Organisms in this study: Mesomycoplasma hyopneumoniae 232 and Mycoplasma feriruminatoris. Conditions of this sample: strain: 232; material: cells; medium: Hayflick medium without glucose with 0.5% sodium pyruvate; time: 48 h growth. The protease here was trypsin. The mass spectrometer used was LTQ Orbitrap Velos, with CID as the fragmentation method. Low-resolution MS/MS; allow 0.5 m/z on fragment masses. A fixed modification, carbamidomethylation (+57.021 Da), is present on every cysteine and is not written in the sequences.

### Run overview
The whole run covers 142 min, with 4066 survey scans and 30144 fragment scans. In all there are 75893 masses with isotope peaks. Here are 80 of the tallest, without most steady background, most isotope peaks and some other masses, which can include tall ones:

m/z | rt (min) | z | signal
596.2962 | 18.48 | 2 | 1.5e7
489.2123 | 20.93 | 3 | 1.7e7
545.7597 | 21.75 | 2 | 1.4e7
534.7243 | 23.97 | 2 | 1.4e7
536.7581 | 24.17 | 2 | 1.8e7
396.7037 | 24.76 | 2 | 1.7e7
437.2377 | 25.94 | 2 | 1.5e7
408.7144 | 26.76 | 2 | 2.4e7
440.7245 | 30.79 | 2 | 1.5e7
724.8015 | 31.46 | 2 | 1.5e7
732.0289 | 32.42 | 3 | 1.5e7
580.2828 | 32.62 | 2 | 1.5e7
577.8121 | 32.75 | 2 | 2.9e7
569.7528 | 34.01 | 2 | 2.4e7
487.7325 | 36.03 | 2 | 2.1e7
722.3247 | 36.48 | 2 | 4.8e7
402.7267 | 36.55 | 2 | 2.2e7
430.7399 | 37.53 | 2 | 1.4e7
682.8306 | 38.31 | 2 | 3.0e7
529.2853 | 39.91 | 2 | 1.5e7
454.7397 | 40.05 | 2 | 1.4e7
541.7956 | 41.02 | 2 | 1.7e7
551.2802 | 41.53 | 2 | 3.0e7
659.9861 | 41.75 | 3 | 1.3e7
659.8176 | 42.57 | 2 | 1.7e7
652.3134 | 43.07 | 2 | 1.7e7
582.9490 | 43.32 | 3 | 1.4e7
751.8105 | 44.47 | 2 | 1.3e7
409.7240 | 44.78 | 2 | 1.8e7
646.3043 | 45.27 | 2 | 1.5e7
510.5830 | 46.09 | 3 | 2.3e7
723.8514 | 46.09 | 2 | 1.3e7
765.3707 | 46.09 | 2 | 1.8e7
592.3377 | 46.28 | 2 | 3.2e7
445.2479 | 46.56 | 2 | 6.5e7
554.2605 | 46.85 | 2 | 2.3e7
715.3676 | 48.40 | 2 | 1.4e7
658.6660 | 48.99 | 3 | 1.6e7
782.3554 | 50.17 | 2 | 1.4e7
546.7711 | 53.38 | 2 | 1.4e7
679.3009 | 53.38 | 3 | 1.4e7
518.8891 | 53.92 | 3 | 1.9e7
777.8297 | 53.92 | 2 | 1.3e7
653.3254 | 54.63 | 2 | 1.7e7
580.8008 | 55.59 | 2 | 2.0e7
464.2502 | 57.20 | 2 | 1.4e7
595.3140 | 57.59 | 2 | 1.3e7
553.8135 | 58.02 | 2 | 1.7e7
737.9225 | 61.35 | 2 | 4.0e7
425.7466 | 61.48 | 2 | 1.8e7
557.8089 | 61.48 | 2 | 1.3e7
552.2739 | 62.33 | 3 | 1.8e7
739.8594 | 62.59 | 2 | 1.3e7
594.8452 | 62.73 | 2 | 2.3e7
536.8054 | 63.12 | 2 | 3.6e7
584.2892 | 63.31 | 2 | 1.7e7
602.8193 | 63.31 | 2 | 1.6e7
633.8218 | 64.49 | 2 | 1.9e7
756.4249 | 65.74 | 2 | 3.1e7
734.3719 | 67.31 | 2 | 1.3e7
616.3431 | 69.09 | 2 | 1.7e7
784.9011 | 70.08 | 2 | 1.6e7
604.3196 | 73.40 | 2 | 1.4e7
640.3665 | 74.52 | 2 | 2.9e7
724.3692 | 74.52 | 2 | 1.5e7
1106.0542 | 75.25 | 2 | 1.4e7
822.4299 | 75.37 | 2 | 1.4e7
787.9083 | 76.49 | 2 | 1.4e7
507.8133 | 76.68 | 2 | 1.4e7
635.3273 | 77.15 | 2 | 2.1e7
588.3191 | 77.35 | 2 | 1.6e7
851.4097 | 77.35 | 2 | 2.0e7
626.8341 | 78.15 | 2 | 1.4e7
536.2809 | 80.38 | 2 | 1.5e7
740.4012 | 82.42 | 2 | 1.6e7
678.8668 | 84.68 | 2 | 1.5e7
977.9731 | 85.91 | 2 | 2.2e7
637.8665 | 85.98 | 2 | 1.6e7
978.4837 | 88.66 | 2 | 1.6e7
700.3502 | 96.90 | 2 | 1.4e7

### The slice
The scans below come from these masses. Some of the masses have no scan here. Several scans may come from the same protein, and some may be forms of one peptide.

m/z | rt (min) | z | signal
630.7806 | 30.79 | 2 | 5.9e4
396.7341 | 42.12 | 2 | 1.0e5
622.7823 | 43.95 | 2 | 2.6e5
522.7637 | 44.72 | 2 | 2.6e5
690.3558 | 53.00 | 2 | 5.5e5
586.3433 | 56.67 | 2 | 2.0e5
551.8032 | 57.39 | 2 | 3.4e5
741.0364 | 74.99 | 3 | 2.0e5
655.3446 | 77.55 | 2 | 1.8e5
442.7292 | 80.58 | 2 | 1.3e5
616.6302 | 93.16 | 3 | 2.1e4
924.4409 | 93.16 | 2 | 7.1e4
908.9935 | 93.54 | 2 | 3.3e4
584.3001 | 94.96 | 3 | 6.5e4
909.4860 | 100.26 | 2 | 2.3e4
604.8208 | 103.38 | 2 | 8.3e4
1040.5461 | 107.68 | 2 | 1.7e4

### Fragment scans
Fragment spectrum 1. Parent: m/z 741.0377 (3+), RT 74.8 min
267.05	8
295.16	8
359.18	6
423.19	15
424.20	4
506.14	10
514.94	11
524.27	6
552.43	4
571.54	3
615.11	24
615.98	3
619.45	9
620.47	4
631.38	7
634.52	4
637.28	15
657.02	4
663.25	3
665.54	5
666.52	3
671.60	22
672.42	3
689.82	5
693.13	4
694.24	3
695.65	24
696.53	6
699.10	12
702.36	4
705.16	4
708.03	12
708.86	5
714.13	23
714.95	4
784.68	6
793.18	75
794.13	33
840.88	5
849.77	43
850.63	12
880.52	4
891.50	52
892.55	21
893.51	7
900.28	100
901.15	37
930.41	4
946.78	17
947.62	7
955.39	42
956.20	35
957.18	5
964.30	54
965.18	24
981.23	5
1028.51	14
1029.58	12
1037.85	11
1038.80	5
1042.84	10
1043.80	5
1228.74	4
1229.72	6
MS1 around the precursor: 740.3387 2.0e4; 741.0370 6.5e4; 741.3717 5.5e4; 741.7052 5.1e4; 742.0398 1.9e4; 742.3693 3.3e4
Fragment ions: y7 at 891.50, y8 +H at 1028.51, y8(2+) at 514.94, y9(2+) +I at 571.54, y10 +S at 1228.74, y10(2+) at 615.11, y11(2+) +I at 671.60, y13(2+) +NE at 793.18, y14(2+) +I at 849.77, y15(2+) +T at 900.28, y16(2+) +Q at 964.30, b2 +M(ox)F at 295.16, b3 +Q at 423.19, b4 +T at 524.27, b5 +I at 637.28, b7 +NE at 880.52, b12(2+) at 714.13, b4-H2O at 506.14, a2 at 267.05, y17(2+) or b17(2+) at 1037.85, b3+i at 424.20, y7+i at 892.55, y8+i at 1029.58
ID: M(ox)FQTINEISIHPELYNQK (99%)

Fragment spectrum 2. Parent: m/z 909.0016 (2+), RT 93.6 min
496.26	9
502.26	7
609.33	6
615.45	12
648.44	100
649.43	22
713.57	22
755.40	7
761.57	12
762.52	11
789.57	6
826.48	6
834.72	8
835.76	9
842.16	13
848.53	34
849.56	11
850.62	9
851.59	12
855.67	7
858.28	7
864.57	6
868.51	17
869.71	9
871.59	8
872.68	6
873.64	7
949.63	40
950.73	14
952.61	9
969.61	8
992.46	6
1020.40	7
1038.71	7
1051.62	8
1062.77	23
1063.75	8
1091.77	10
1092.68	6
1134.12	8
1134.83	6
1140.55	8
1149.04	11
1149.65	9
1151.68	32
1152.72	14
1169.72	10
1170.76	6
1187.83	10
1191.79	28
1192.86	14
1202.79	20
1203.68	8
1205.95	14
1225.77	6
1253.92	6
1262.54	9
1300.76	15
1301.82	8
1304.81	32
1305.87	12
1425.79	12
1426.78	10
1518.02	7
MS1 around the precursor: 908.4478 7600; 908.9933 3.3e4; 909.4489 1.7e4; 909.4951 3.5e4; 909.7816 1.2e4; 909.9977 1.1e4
Fragment ions: y6 at 648.44, y7 +I at 761.57, y8 +S at 848.53, y9 +T at 949.63, y10 +I at 1062.77, y11 +E at 1191.79, y12 +I at 1304.81, y14 +NV at 1518.02, b7 at 755.40, b8 +I at 868.51, b9 +T at 969.61, b11 +SI at 1169.72, b5-NH3 at 496.26, b6-NH3 at 609.33, b8-NH3 at 851.59, b9-NH3 at 952.61, b10-H2O at 1038.71, b11-H2O at 1151.68, y6+i at 649.43, y8+i at 849.56, b8+i at 869.71, y9+i at 950.73, y10+i at 1063.75, b11-H2O+i at 1152.72, b11+i at 1170.76, y11+i at 1192.86, y12+i at 1305.87
ID: NGQNVIEITSIPFGISK (90%)

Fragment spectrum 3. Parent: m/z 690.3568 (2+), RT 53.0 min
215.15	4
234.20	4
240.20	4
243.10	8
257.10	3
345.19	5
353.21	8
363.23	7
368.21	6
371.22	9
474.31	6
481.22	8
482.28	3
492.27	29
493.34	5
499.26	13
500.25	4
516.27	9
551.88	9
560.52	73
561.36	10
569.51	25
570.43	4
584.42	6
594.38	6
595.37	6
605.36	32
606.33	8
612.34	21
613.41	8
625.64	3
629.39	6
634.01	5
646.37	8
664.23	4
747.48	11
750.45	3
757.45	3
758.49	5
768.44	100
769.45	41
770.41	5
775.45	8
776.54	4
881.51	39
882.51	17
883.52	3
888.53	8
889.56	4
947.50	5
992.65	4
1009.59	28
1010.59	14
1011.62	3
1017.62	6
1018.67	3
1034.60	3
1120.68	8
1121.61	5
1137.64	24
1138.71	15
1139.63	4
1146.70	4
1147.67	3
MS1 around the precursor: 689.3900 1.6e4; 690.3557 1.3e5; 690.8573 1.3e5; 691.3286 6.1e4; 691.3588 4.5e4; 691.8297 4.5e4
Fragment ions: y2 +SK at 234.20, y3 +E at 363.23, y4 +E at 492.27, y5 +L at 605.36, y6 +Y at 768.44, y7 +I at 881.51, y8 +Q at 1009.59, y9 +Q at 1137.64, y9(2+) at 569.51, y10(2+) +E at 634.01, b2 +IE at 243.10, b3 +Q at 371.22, b4 +Q at 499.26, b5 +I at 612.34, b6 +Y at 775.45, b7 +L at 888.53, b8 +E at 1017.62, b9 +E at 1146.70, y3-H2O at 345.19, y4-H2O at 474.31, y6-H2O at 750.45, y9-NH3 at 1120.68, y9-H2O(2+) at 560.52, b3-H2O at 353.21, b4-H2O at 481.22, b5-H2O at 594.38, b5-NH3 at 595.37, b6-H2O at 757.45, b6-NH3 at 758.49, a2 at 215.15, a5 at 584.42, a6 at 747.48, y4+i at 493.34, b4+i at 500.25, y5+i at 606.33, b5+i at 613.41, y6+i at 769.45, b6+i at 776.54, y7+i at 882.51, b7+i at 889.56, y8+i at 1010.59, b8+i at 1018.67, y9-NH3+i at 1121.61, y9+i at 1138.71, b9+i at 1147.67
ID: IEQQIYLEESK (99%)

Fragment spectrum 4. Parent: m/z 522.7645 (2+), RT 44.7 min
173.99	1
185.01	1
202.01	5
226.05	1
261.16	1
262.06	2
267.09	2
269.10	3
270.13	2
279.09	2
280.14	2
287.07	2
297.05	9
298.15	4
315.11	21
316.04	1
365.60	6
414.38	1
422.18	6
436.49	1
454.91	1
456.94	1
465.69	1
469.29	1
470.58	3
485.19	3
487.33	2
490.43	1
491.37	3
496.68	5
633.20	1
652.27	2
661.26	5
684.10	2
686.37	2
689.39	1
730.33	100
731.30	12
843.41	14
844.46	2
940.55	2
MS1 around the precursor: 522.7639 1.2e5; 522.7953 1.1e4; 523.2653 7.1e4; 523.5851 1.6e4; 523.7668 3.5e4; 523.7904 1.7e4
Fragment ions: y6 at 730.33, y6(2+) at 365.60, y7 +L at 843.41, y7(2+) at 422.18, b2 +NS at 202.01, b3 +L at 315.11, b3-H2O at 297.05, y6+i at 731.30, y7+i at 844.46
ID: NSLPDEIEK (85%)

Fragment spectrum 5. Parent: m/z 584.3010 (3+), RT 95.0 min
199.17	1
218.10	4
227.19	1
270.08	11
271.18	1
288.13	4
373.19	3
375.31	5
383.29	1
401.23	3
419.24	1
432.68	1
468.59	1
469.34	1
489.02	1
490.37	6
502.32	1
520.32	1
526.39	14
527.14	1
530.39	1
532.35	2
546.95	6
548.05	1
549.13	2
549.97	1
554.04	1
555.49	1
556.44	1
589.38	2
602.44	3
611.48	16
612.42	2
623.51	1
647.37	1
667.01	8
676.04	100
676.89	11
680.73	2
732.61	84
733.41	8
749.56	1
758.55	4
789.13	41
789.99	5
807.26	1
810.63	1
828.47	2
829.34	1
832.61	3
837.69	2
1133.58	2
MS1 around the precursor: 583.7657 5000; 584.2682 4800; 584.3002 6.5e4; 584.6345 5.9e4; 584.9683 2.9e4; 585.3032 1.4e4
Fragment ions: y2 +AK at 218.10, y6(2+) at 375.31, y8(2+) +DD at 490.37, y9(2+) +I at 546.95, y10(2+) +E at 611.48, y11(2+) +E at 676.04, y12(2+) +I at 732.61, y13(2+) +L at 789.13, y13(3+) at 526.39, y14(2+) +S at 832.61, b3 +SSL at 288.13, b4 +I at 401.23, y10-H2O(2+) at 602.44, y11-H2O(2+) at 667.01, b3-H2O at 270.08, b13-H2O(2+) at 758.55, a4 at 373.19
ID: SSLIEEIDDIRFDAK (99%)

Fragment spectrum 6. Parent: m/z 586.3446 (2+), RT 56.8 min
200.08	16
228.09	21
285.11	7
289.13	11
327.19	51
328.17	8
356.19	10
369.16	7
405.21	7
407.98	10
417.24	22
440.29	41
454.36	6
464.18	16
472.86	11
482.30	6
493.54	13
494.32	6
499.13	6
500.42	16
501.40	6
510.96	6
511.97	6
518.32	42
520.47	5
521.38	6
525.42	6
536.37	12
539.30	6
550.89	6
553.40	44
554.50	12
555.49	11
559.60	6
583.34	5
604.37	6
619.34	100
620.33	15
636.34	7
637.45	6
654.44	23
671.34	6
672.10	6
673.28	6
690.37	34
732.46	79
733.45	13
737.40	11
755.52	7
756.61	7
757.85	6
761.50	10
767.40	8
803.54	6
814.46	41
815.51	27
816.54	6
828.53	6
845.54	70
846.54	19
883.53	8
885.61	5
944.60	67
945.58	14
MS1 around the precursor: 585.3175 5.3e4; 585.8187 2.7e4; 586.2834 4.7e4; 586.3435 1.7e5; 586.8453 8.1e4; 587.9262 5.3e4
Fragment ions: y2 +NR at 289.13, y3 +Q at 417.24, y4 +T at 518.32, y5 +T at 619.34, y6 +I at 732.46, y7 +L at 845.54, y8 +V at 944.60, y8(2+) at 472.86, b2 +NI at 228.09, b3 +V at 327.19, b4 +L at 440.29, b5 +I at 553.40, b6 +T at 654.44, b7 +T at 755.52, b8 +Q at 883.53, y7-NH3 at 828.53, b5-NH3 at 536.37, b6-H2O at 636.34, b7-H2O at 737.40, a2 at 200.08, a5 at 525.42, b5+i at 554.50, y5+i at 620.33, y6+i at 733.45, y7+i at 846.54, y8+i at 945.58
ID: NIVLITTQNR (99%)

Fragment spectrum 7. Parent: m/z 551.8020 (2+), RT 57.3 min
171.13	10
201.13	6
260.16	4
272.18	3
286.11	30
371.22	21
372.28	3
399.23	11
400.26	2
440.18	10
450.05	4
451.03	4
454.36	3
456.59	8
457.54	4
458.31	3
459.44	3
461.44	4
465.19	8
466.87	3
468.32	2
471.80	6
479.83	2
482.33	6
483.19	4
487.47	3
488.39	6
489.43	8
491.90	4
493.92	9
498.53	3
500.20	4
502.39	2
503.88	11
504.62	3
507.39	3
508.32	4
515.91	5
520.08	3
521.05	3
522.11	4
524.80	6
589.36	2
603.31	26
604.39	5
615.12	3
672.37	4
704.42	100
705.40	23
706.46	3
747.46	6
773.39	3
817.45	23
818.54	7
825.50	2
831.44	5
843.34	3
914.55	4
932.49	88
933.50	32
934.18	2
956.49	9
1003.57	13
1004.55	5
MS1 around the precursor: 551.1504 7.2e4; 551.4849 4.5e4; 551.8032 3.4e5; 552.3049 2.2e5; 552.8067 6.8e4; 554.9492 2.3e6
Fragment ions: y2 +IK at 260.16, y4 +EV at 488.39, y5 +D at 603.31, y6 +T at 704.42, y7 +I at 817.45, y8 +D at 932.49, y9 +A at 1003.57, b2 +VA at 171.13, b3 +D at 286.11, b4 +I at 399.23, b5 +T at 500.20, b8 +DEV at 843.34, b9 +I at 956.49, y8-H2O at 914.55, b5-H2O at 482.33, b8-H2O at 825.50, a4 at 371.22, b4+i at 400.26, y5+i at 604.39, y6+i at 705.40, y7+i at 818.54, y8+i at 933.50, y9+i at 1004.55
ID: VADITDEVIK (99%)

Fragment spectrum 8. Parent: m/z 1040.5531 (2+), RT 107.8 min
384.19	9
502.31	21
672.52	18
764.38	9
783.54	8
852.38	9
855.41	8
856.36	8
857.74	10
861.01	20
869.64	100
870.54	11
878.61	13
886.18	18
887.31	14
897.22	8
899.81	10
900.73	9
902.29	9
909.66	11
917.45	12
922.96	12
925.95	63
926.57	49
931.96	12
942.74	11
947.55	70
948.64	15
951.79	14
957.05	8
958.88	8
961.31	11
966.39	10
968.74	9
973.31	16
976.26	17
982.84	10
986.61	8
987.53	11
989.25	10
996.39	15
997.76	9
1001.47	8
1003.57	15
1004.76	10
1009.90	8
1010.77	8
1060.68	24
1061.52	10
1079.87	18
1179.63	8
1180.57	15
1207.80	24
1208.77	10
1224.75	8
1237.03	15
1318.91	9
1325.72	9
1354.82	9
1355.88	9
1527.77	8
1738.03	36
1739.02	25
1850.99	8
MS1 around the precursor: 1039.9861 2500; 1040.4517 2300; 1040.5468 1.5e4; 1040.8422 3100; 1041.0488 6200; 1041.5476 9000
Fragment ions: y4 at 502.31, y6 +GI at 672.52, y8 +FQ at 947.55, y9 +I at 1060.68, y10 +F at 1207.80, y11 +F at 1354.82, y15 at 1738.03, y15(2+) at 869.64, y16 +L at 1850.99, y16(2+) at 925.95, y7-NH3 at 783.54, b8-H2O at 855.41, b9-NH3 at 1003.57, y8+i at 948.64, b9-NH3+i at 1004.76, y9+i at 1061.52, y10+i at 1208.77, y11+i at 1355.88, y15+i at 1739.02
ID: TQLPNGDFFIFQGIINQK (90%)

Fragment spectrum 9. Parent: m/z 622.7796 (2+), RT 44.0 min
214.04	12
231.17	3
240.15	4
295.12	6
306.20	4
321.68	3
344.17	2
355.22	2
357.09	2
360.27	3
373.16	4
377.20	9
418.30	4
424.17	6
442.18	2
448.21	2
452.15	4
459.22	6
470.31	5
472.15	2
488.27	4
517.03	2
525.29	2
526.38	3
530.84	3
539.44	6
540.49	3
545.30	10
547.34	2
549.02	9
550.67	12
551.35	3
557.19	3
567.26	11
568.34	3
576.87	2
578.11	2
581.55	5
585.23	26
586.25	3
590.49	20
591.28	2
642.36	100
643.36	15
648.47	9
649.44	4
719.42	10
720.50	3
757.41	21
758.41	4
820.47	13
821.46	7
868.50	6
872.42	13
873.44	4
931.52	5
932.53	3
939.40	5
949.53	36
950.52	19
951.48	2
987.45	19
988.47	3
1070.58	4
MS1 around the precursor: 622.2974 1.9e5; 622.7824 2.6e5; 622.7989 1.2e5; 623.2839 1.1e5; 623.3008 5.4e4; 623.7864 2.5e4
Fragment ions: y2 +MR at 306.20, y3 +A at 377.20, y4 +A at 448.21, y5 +P at 545.30, y6 +P at 642.36, y6(2+) at 321.68, y7 +D at 757.41, y8 +D at 872.42, y9 +D at 987.45, y10(2+) +I at 550.67, b4 at 373.16, b5 +D at 488.27, b9 at 868.50, b10 +A at 939.40, b11 +M at 1070.58, y3-NH3 at 360.27, b3-H2O at 240.15, b4-H2O at 355.22, b5-H2O at 470.31, b6-H2O at 585.23, b6-H2O+i at 586.25, y6+i at 643.36, y7+i at 758.41, y8+i at 873.44, y9+i at 988.47
ID: GSIDDDPPAAMR (99%)

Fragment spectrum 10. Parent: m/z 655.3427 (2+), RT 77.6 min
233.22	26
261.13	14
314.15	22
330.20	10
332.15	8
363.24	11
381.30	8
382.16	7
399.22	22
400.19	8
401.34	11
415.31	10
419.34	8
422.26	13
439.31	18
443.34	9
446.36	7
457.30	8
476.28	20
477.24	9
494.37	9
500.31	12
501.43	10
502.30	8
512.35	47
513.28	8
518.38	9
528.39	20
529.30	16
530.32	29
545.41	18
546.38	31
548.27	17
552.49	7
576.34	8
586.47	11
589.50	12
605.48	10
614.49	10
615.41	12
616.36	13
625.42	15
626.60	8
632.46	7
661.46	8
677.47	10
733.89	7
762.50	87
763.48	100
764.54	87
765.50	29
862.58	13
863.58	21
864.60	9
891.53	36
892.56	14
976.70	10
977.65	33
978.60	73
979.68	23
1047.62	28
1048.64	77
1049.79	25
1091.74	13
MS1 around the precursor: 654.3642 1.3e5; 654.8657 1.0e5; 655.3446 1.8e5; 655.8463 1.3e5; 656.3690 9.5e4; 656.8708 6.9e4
Fragment ions: y3 +YTR at 439.31, y4 +I at 552.49, y6 +IP at 762.50, y7 +E at 891.53, y7(2+) at 446.36, y8 +S at 978.60, y9 +I at 1091.74, y9(2+) at 546.38, b3 +MSI at 332.15, b4 +S at 419.34, b5 +E at 548.27, b6 +I at 661.46, y3-NH3 at 422.26, y5-NH3 at 632.46, b3-H2O at 314.15, b5-H2O at 530.32, y7+i at 892.56, y8+i at 979.68
ID: MSISEIPIYTR (99%)

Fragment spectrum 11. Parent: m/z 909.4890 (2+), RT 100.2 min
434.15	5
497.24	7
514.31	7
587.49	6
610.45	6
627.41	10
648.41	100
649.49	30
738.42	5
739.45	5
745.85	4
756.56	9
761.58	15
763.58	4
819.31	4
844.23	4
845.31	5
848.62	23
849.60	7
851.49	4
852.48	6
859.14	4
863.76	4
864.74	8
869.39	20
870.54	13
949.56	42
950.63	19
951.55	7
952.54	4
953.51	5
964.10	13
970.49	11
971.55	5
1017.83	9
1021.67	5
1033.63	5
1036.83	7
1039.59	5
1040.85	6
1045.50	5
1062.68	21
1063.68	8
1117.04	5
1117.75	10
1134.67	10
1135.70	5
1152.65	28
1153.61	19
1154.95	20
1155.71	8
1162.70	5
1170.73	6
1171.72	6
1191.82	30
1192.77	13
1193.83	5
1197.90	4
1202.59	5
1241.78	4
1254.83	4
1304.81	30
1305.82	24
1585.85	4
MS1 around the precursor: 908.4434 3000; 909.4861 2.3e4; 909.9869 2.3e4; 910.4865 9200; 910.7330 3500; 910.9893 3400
Fragment ions: y6 at 648.41, y7 +I at 761.58, y8 +S at 848.62, y9 +T at 949.56, y10 +I at 1062.68, y11 +E at 1191.82, y12 +I at 1304.81, b5 at 514.31, b6 +I at 627.41, b7 +E at 756.56, b8 +I at 869.39, b9 +T at 970.49, b11 +SI at 1170.73, b5-NH3 at 497.24, b6-NH3 at 610.45, b7-H2O at 738.42, b7-NH3 at 739.45, b8-H2O at 851.49, b9-NH3 at 953.51, b10-H2O at 1039.59, b11-H2O at 1152.65, y6+i at 649.49, y8+i at 849.60, b8+i at 870.54, y9+i at 950.63, b9+i at 971.55, y10+i at 1063.68, y11+i at 1192.77, y12+i at 1305.82
ID: NGQN(deam)VIEITSIPFGISK (45%); else N(deam)GQNVIEITSIPFGISK (25%); else NGQ(deam)NVIEITSIPFGISK (20%)
Same sequence; the site is what is uncertain.

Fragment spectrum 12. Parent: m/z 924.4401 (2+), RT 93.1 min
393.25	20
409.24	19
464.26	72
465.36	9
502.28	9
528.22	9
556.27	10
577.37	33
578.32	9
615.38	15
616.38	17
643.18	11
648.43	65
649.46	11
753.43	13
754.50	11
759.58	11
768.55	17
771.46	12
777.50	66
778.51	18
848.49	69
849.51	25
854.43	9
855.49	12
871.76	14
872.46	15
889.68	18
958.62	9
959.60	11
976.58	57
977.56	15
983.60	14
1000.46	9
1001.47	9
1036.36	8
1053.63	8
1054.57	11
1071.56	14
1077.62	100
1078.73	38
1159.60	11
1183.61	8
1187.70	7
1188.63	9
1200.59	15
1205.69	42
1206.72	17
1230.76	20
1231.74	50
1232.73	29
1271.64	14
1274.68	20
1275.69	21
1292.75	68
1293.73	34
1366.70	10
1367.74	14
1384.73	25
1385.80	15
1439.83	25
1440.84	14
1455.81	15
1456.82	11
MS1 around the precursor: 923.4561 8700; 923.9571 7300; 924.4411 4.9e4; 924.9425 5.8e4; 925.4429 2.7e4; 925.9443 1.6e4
Fragment ions: y3 +SMR at 393.25, y4 +A at 464.26, y5 +I at 577.37, y6 +A at 648.43, y7 +E at 777.50, y8 +A at 848.49, y9 +Q at 976.58, y10 +T at 1077.62, y11 +Q at 1205.69, y12 +S at 1292.75, y13 +F at 1439.83, b3 +FFN at 409.24, b4 +F at 556.27, b6 +SQ at 771.46, b7 +T at 872.46, b8 +Q at 1000.46, b9 +A at 1071.56, b10 +E at 1200.59, b11 +A at 1271.64, b12 +I at 1384.73, b13 +A at 1455.81, y11-H2O at 1187.70, y11-NH3 at 1188.63, y12-H2O at 1274.68, y12-NH3 at 1275.69, b6-H2O at 753.43, b7-H2O at 854.43, b7-NH3 at 855.49, b9-H2O at 1053.63, b9-NH3 at 1054.57, b10-NH3 at 1183.61, b12-H2O at 1366.70, b12-NH3 at 1367.74, a5 at 615.38, y4+i at 465.36, y5+i at 578.32, y6+i at 649.46, y7+i at 778.51, y8+i at 849.51, y9+i at 977.56, y10+i at 1078.73, y11+i at 1206.72, y12+i at 1293.73, b12+i at 1385.80, y13+i at 1440.84, b13+i at 1456.82
ID: FFNFSQTQAEAIASMR (99%)

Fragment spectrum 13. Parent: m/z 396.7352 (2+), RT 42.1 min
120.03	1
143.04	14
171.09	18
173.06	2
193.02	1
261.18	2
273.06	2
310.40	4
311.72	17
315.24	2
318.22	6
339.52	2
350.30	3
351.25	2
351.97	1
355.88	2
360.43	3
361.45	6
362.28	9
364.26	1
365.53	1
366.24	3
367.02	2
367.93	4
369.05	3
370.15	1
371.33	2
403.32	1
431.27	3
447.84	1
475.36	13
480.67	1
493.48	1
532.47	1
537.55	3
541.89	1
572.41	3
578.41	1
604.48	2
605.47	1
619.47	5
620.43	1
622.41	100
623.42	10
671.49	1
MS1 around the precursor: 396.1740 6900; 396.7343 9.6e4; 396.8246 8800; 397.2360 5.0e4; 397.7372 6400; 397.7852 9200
Fragment ions: y3 +TNK at 362.28, y4 +L at 475.36, y5 +F at 622.41, y5(2+) at 311.72, y6(2+) +V at 361.45, b2 +AV at 171.09, b3 +F at 318.22, b4 +L at 431.27, a2 at 143.04, y5+i at 623.42
ID: AVFLTNK (99%)

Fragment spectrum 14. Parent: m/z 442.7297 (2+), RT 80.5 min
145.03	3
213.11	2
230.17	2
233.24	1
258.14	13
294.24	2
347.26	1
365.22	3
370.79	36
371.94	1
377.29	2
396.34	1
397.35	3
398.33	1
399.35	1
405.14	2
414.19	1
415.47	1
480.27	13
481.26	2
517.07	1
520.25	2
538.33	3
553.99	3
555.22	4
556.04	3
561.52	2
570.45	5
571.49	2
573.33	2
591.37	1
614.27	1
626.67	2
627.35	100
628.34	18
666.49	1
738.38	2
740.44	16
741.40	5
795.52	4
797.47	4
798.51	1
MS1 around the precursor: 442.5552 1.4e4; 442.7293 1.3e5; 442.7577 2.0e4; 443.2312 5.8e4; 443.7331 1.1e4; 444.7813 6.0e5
Fragment ions: y2 +FK at 294.24, y3 +A at 365.22, y4 +D at 480.27, y5 +F at 627.35, y6 +I at 740.44, y6(2+) at 370.79, y7 +G at 797.47, b2 +SG at 145.03, b3 +I at 258.14, b4 +F at 405.14, b5 +D at 520.25, b7 +AF at 738.38, a4 at 377.29, y4+i at 481.26, y5+i at 628.34, y6+i at 741.40, y7+i at 798.51
ID: SGIFDAFK (99%)

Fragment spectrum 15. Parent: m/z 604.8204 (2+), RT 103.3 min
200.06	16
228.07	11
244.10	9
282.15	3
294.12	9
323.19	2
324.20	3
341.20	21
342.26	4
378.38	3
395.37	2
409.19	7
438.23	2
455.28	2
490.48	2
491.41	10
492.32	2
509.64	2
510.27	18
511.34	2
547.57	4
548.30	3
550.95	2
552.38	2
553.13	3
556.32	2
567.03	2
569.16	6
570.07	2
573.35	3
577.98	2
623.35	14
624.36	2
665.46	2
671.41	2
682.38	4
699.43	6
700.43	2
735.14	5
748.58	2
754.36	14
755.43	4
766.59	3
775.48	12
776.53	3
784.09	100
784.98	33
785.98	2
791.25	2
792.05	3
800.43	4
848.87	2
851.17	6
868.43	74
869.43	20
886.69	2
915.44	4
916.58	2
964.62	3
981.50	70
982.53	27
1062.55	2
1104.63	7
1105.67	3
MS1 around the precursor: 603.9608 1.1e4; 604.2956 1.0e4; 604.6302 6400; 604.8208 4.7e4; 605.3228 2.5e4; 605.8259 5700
Fragment ions: y2 +FK at 294.12, y3 +D at 409.19, y4 +T at 510.27, y5 +L at 623.35, y6 +M at 754.36, y7 +N at 868.43, y8 +I at 981.50, y8(2+) at 491.41, b2 +NL at 228.07, b3 +I at 341.20, b4 +N at 455.28, b6 +ML at 699.43, b7 +T at 800.43, b8 +D at 915.44, b9 +F at 1062.55, b3-H2O at 323.19, b3-NH3 at 324.20, b4-NH3 at 438.23, b6-NH3 at 682.38, a2 at 200.06, a6 at 671.41, y4+i at 511.34, y5+i at 624.36, b6+i at 700.43, y6+i at 755.43, y7+i at 869.43, b8+i at 916.58, y8+i at 982.53
ID: NLINMLTDFK (99%)

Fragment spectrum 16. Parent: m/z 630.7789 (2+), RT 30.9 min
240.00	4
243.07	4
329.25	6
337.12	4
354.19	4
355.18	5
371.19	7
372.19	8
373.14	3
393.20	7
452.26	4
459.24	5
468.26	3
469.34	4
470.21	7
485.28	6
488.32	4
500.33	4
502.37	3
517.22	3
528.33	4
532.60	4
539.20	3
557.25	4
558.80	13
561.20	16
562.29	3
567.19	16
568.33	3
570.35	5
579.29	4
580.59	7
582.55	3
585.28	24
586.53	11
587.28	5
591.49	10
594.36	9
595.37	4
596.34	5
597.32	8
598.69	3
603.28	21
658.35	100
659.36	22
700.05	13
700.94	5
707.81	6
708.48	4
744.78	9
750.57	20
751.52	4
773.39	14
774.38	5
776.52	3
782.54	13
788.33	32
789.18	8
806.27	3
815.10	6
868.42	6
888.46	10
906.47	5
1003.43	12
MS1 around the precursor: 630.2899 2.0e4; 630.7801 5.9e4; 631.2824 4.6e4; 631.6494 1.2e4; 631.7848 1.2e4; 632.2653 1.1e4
Against scan 9, the neutral mass is about 16.00 Da heavier. Shared peaks include that scan's b5 and b9. Shifted by that mass: that scan's y3 to 393.20, y5 to 561.20, y6 to 658.35, y7 to 773.39, y8 to 888.46.
Fragment ions: y3 +AM(ox)R at 393.20, y5 +PA at 561.20, y6 +P at 658.35, y7 +D at 773.39, y8 +D at 888.46, y9 +D at 1003.43, y10(2+) +I at 558.80, b5 at 488.32, b6 +D at 603.28, b9 +PPA at 868.42, b4-H2O at 355.18, b5-H2O at 470.21, b6-H2O at 585.28, y5+i at 562.29, y6+i at 659.36, y7+i at 774.38
ID: GSIDDDPPAAM(ox)R (99%)

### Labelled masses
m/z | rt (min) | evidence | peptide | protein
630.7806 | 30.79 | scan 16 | GSIDDDPPAAM(ox)R | parC
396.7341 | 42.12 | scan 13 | AVFLTNK | parC
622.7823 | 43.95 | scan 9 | GSIDDDPPAAMR | parC
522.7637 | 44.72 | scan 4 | NSLPDEIEK | parC
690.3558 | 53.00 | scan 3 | IEQQIYLEESK | parC
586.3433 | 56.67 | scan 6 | NIVLITTQNR | parC
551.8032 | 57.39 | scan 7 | VADITDEVIK | parC
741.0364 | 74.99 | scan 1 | M(ox)FQTINEISIHPELYNQK | asnS
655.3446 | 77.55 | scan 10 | MSISEIPIYTR | parC
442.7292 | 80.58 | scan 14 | SGIFDAFK | parC
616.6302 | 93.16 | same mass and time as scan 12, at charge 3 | FFNFSQTQAEAIASMR | parC
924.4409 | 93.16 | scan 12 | FFNFSQTQAEAIASMR | parC
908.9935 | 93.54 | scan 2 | NGQNVIEITSIPFGISK | parC
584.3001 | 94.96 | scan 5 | SSLIEEIDDIRFDAK | parC
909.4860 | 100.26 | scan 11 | NGQN(deam)VIEITSIPFGISK (site uncertain) | parC
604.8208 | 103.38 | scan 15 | NLINMLTDFK | parC
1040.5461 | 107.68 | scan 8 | TQLPNGDFFIFQGIINQK | parC

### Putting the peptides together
- Scans 2, 3, 4, 5, 6, 7, 8, 9, 10, 11, 12, 13, 14, 15 and 16: 13 peptides of DNA topoisomerase (ATP-hydrolyzing) (parC, Q602B6, Mesomycoplasma hyopneumoniae). These scans cover residues 110-121, 227-234, 252-283, 384-393, 412-427, 434-444, 466-475, 523-549, 552-558, 656-665 and 669-679 of its 846 residues.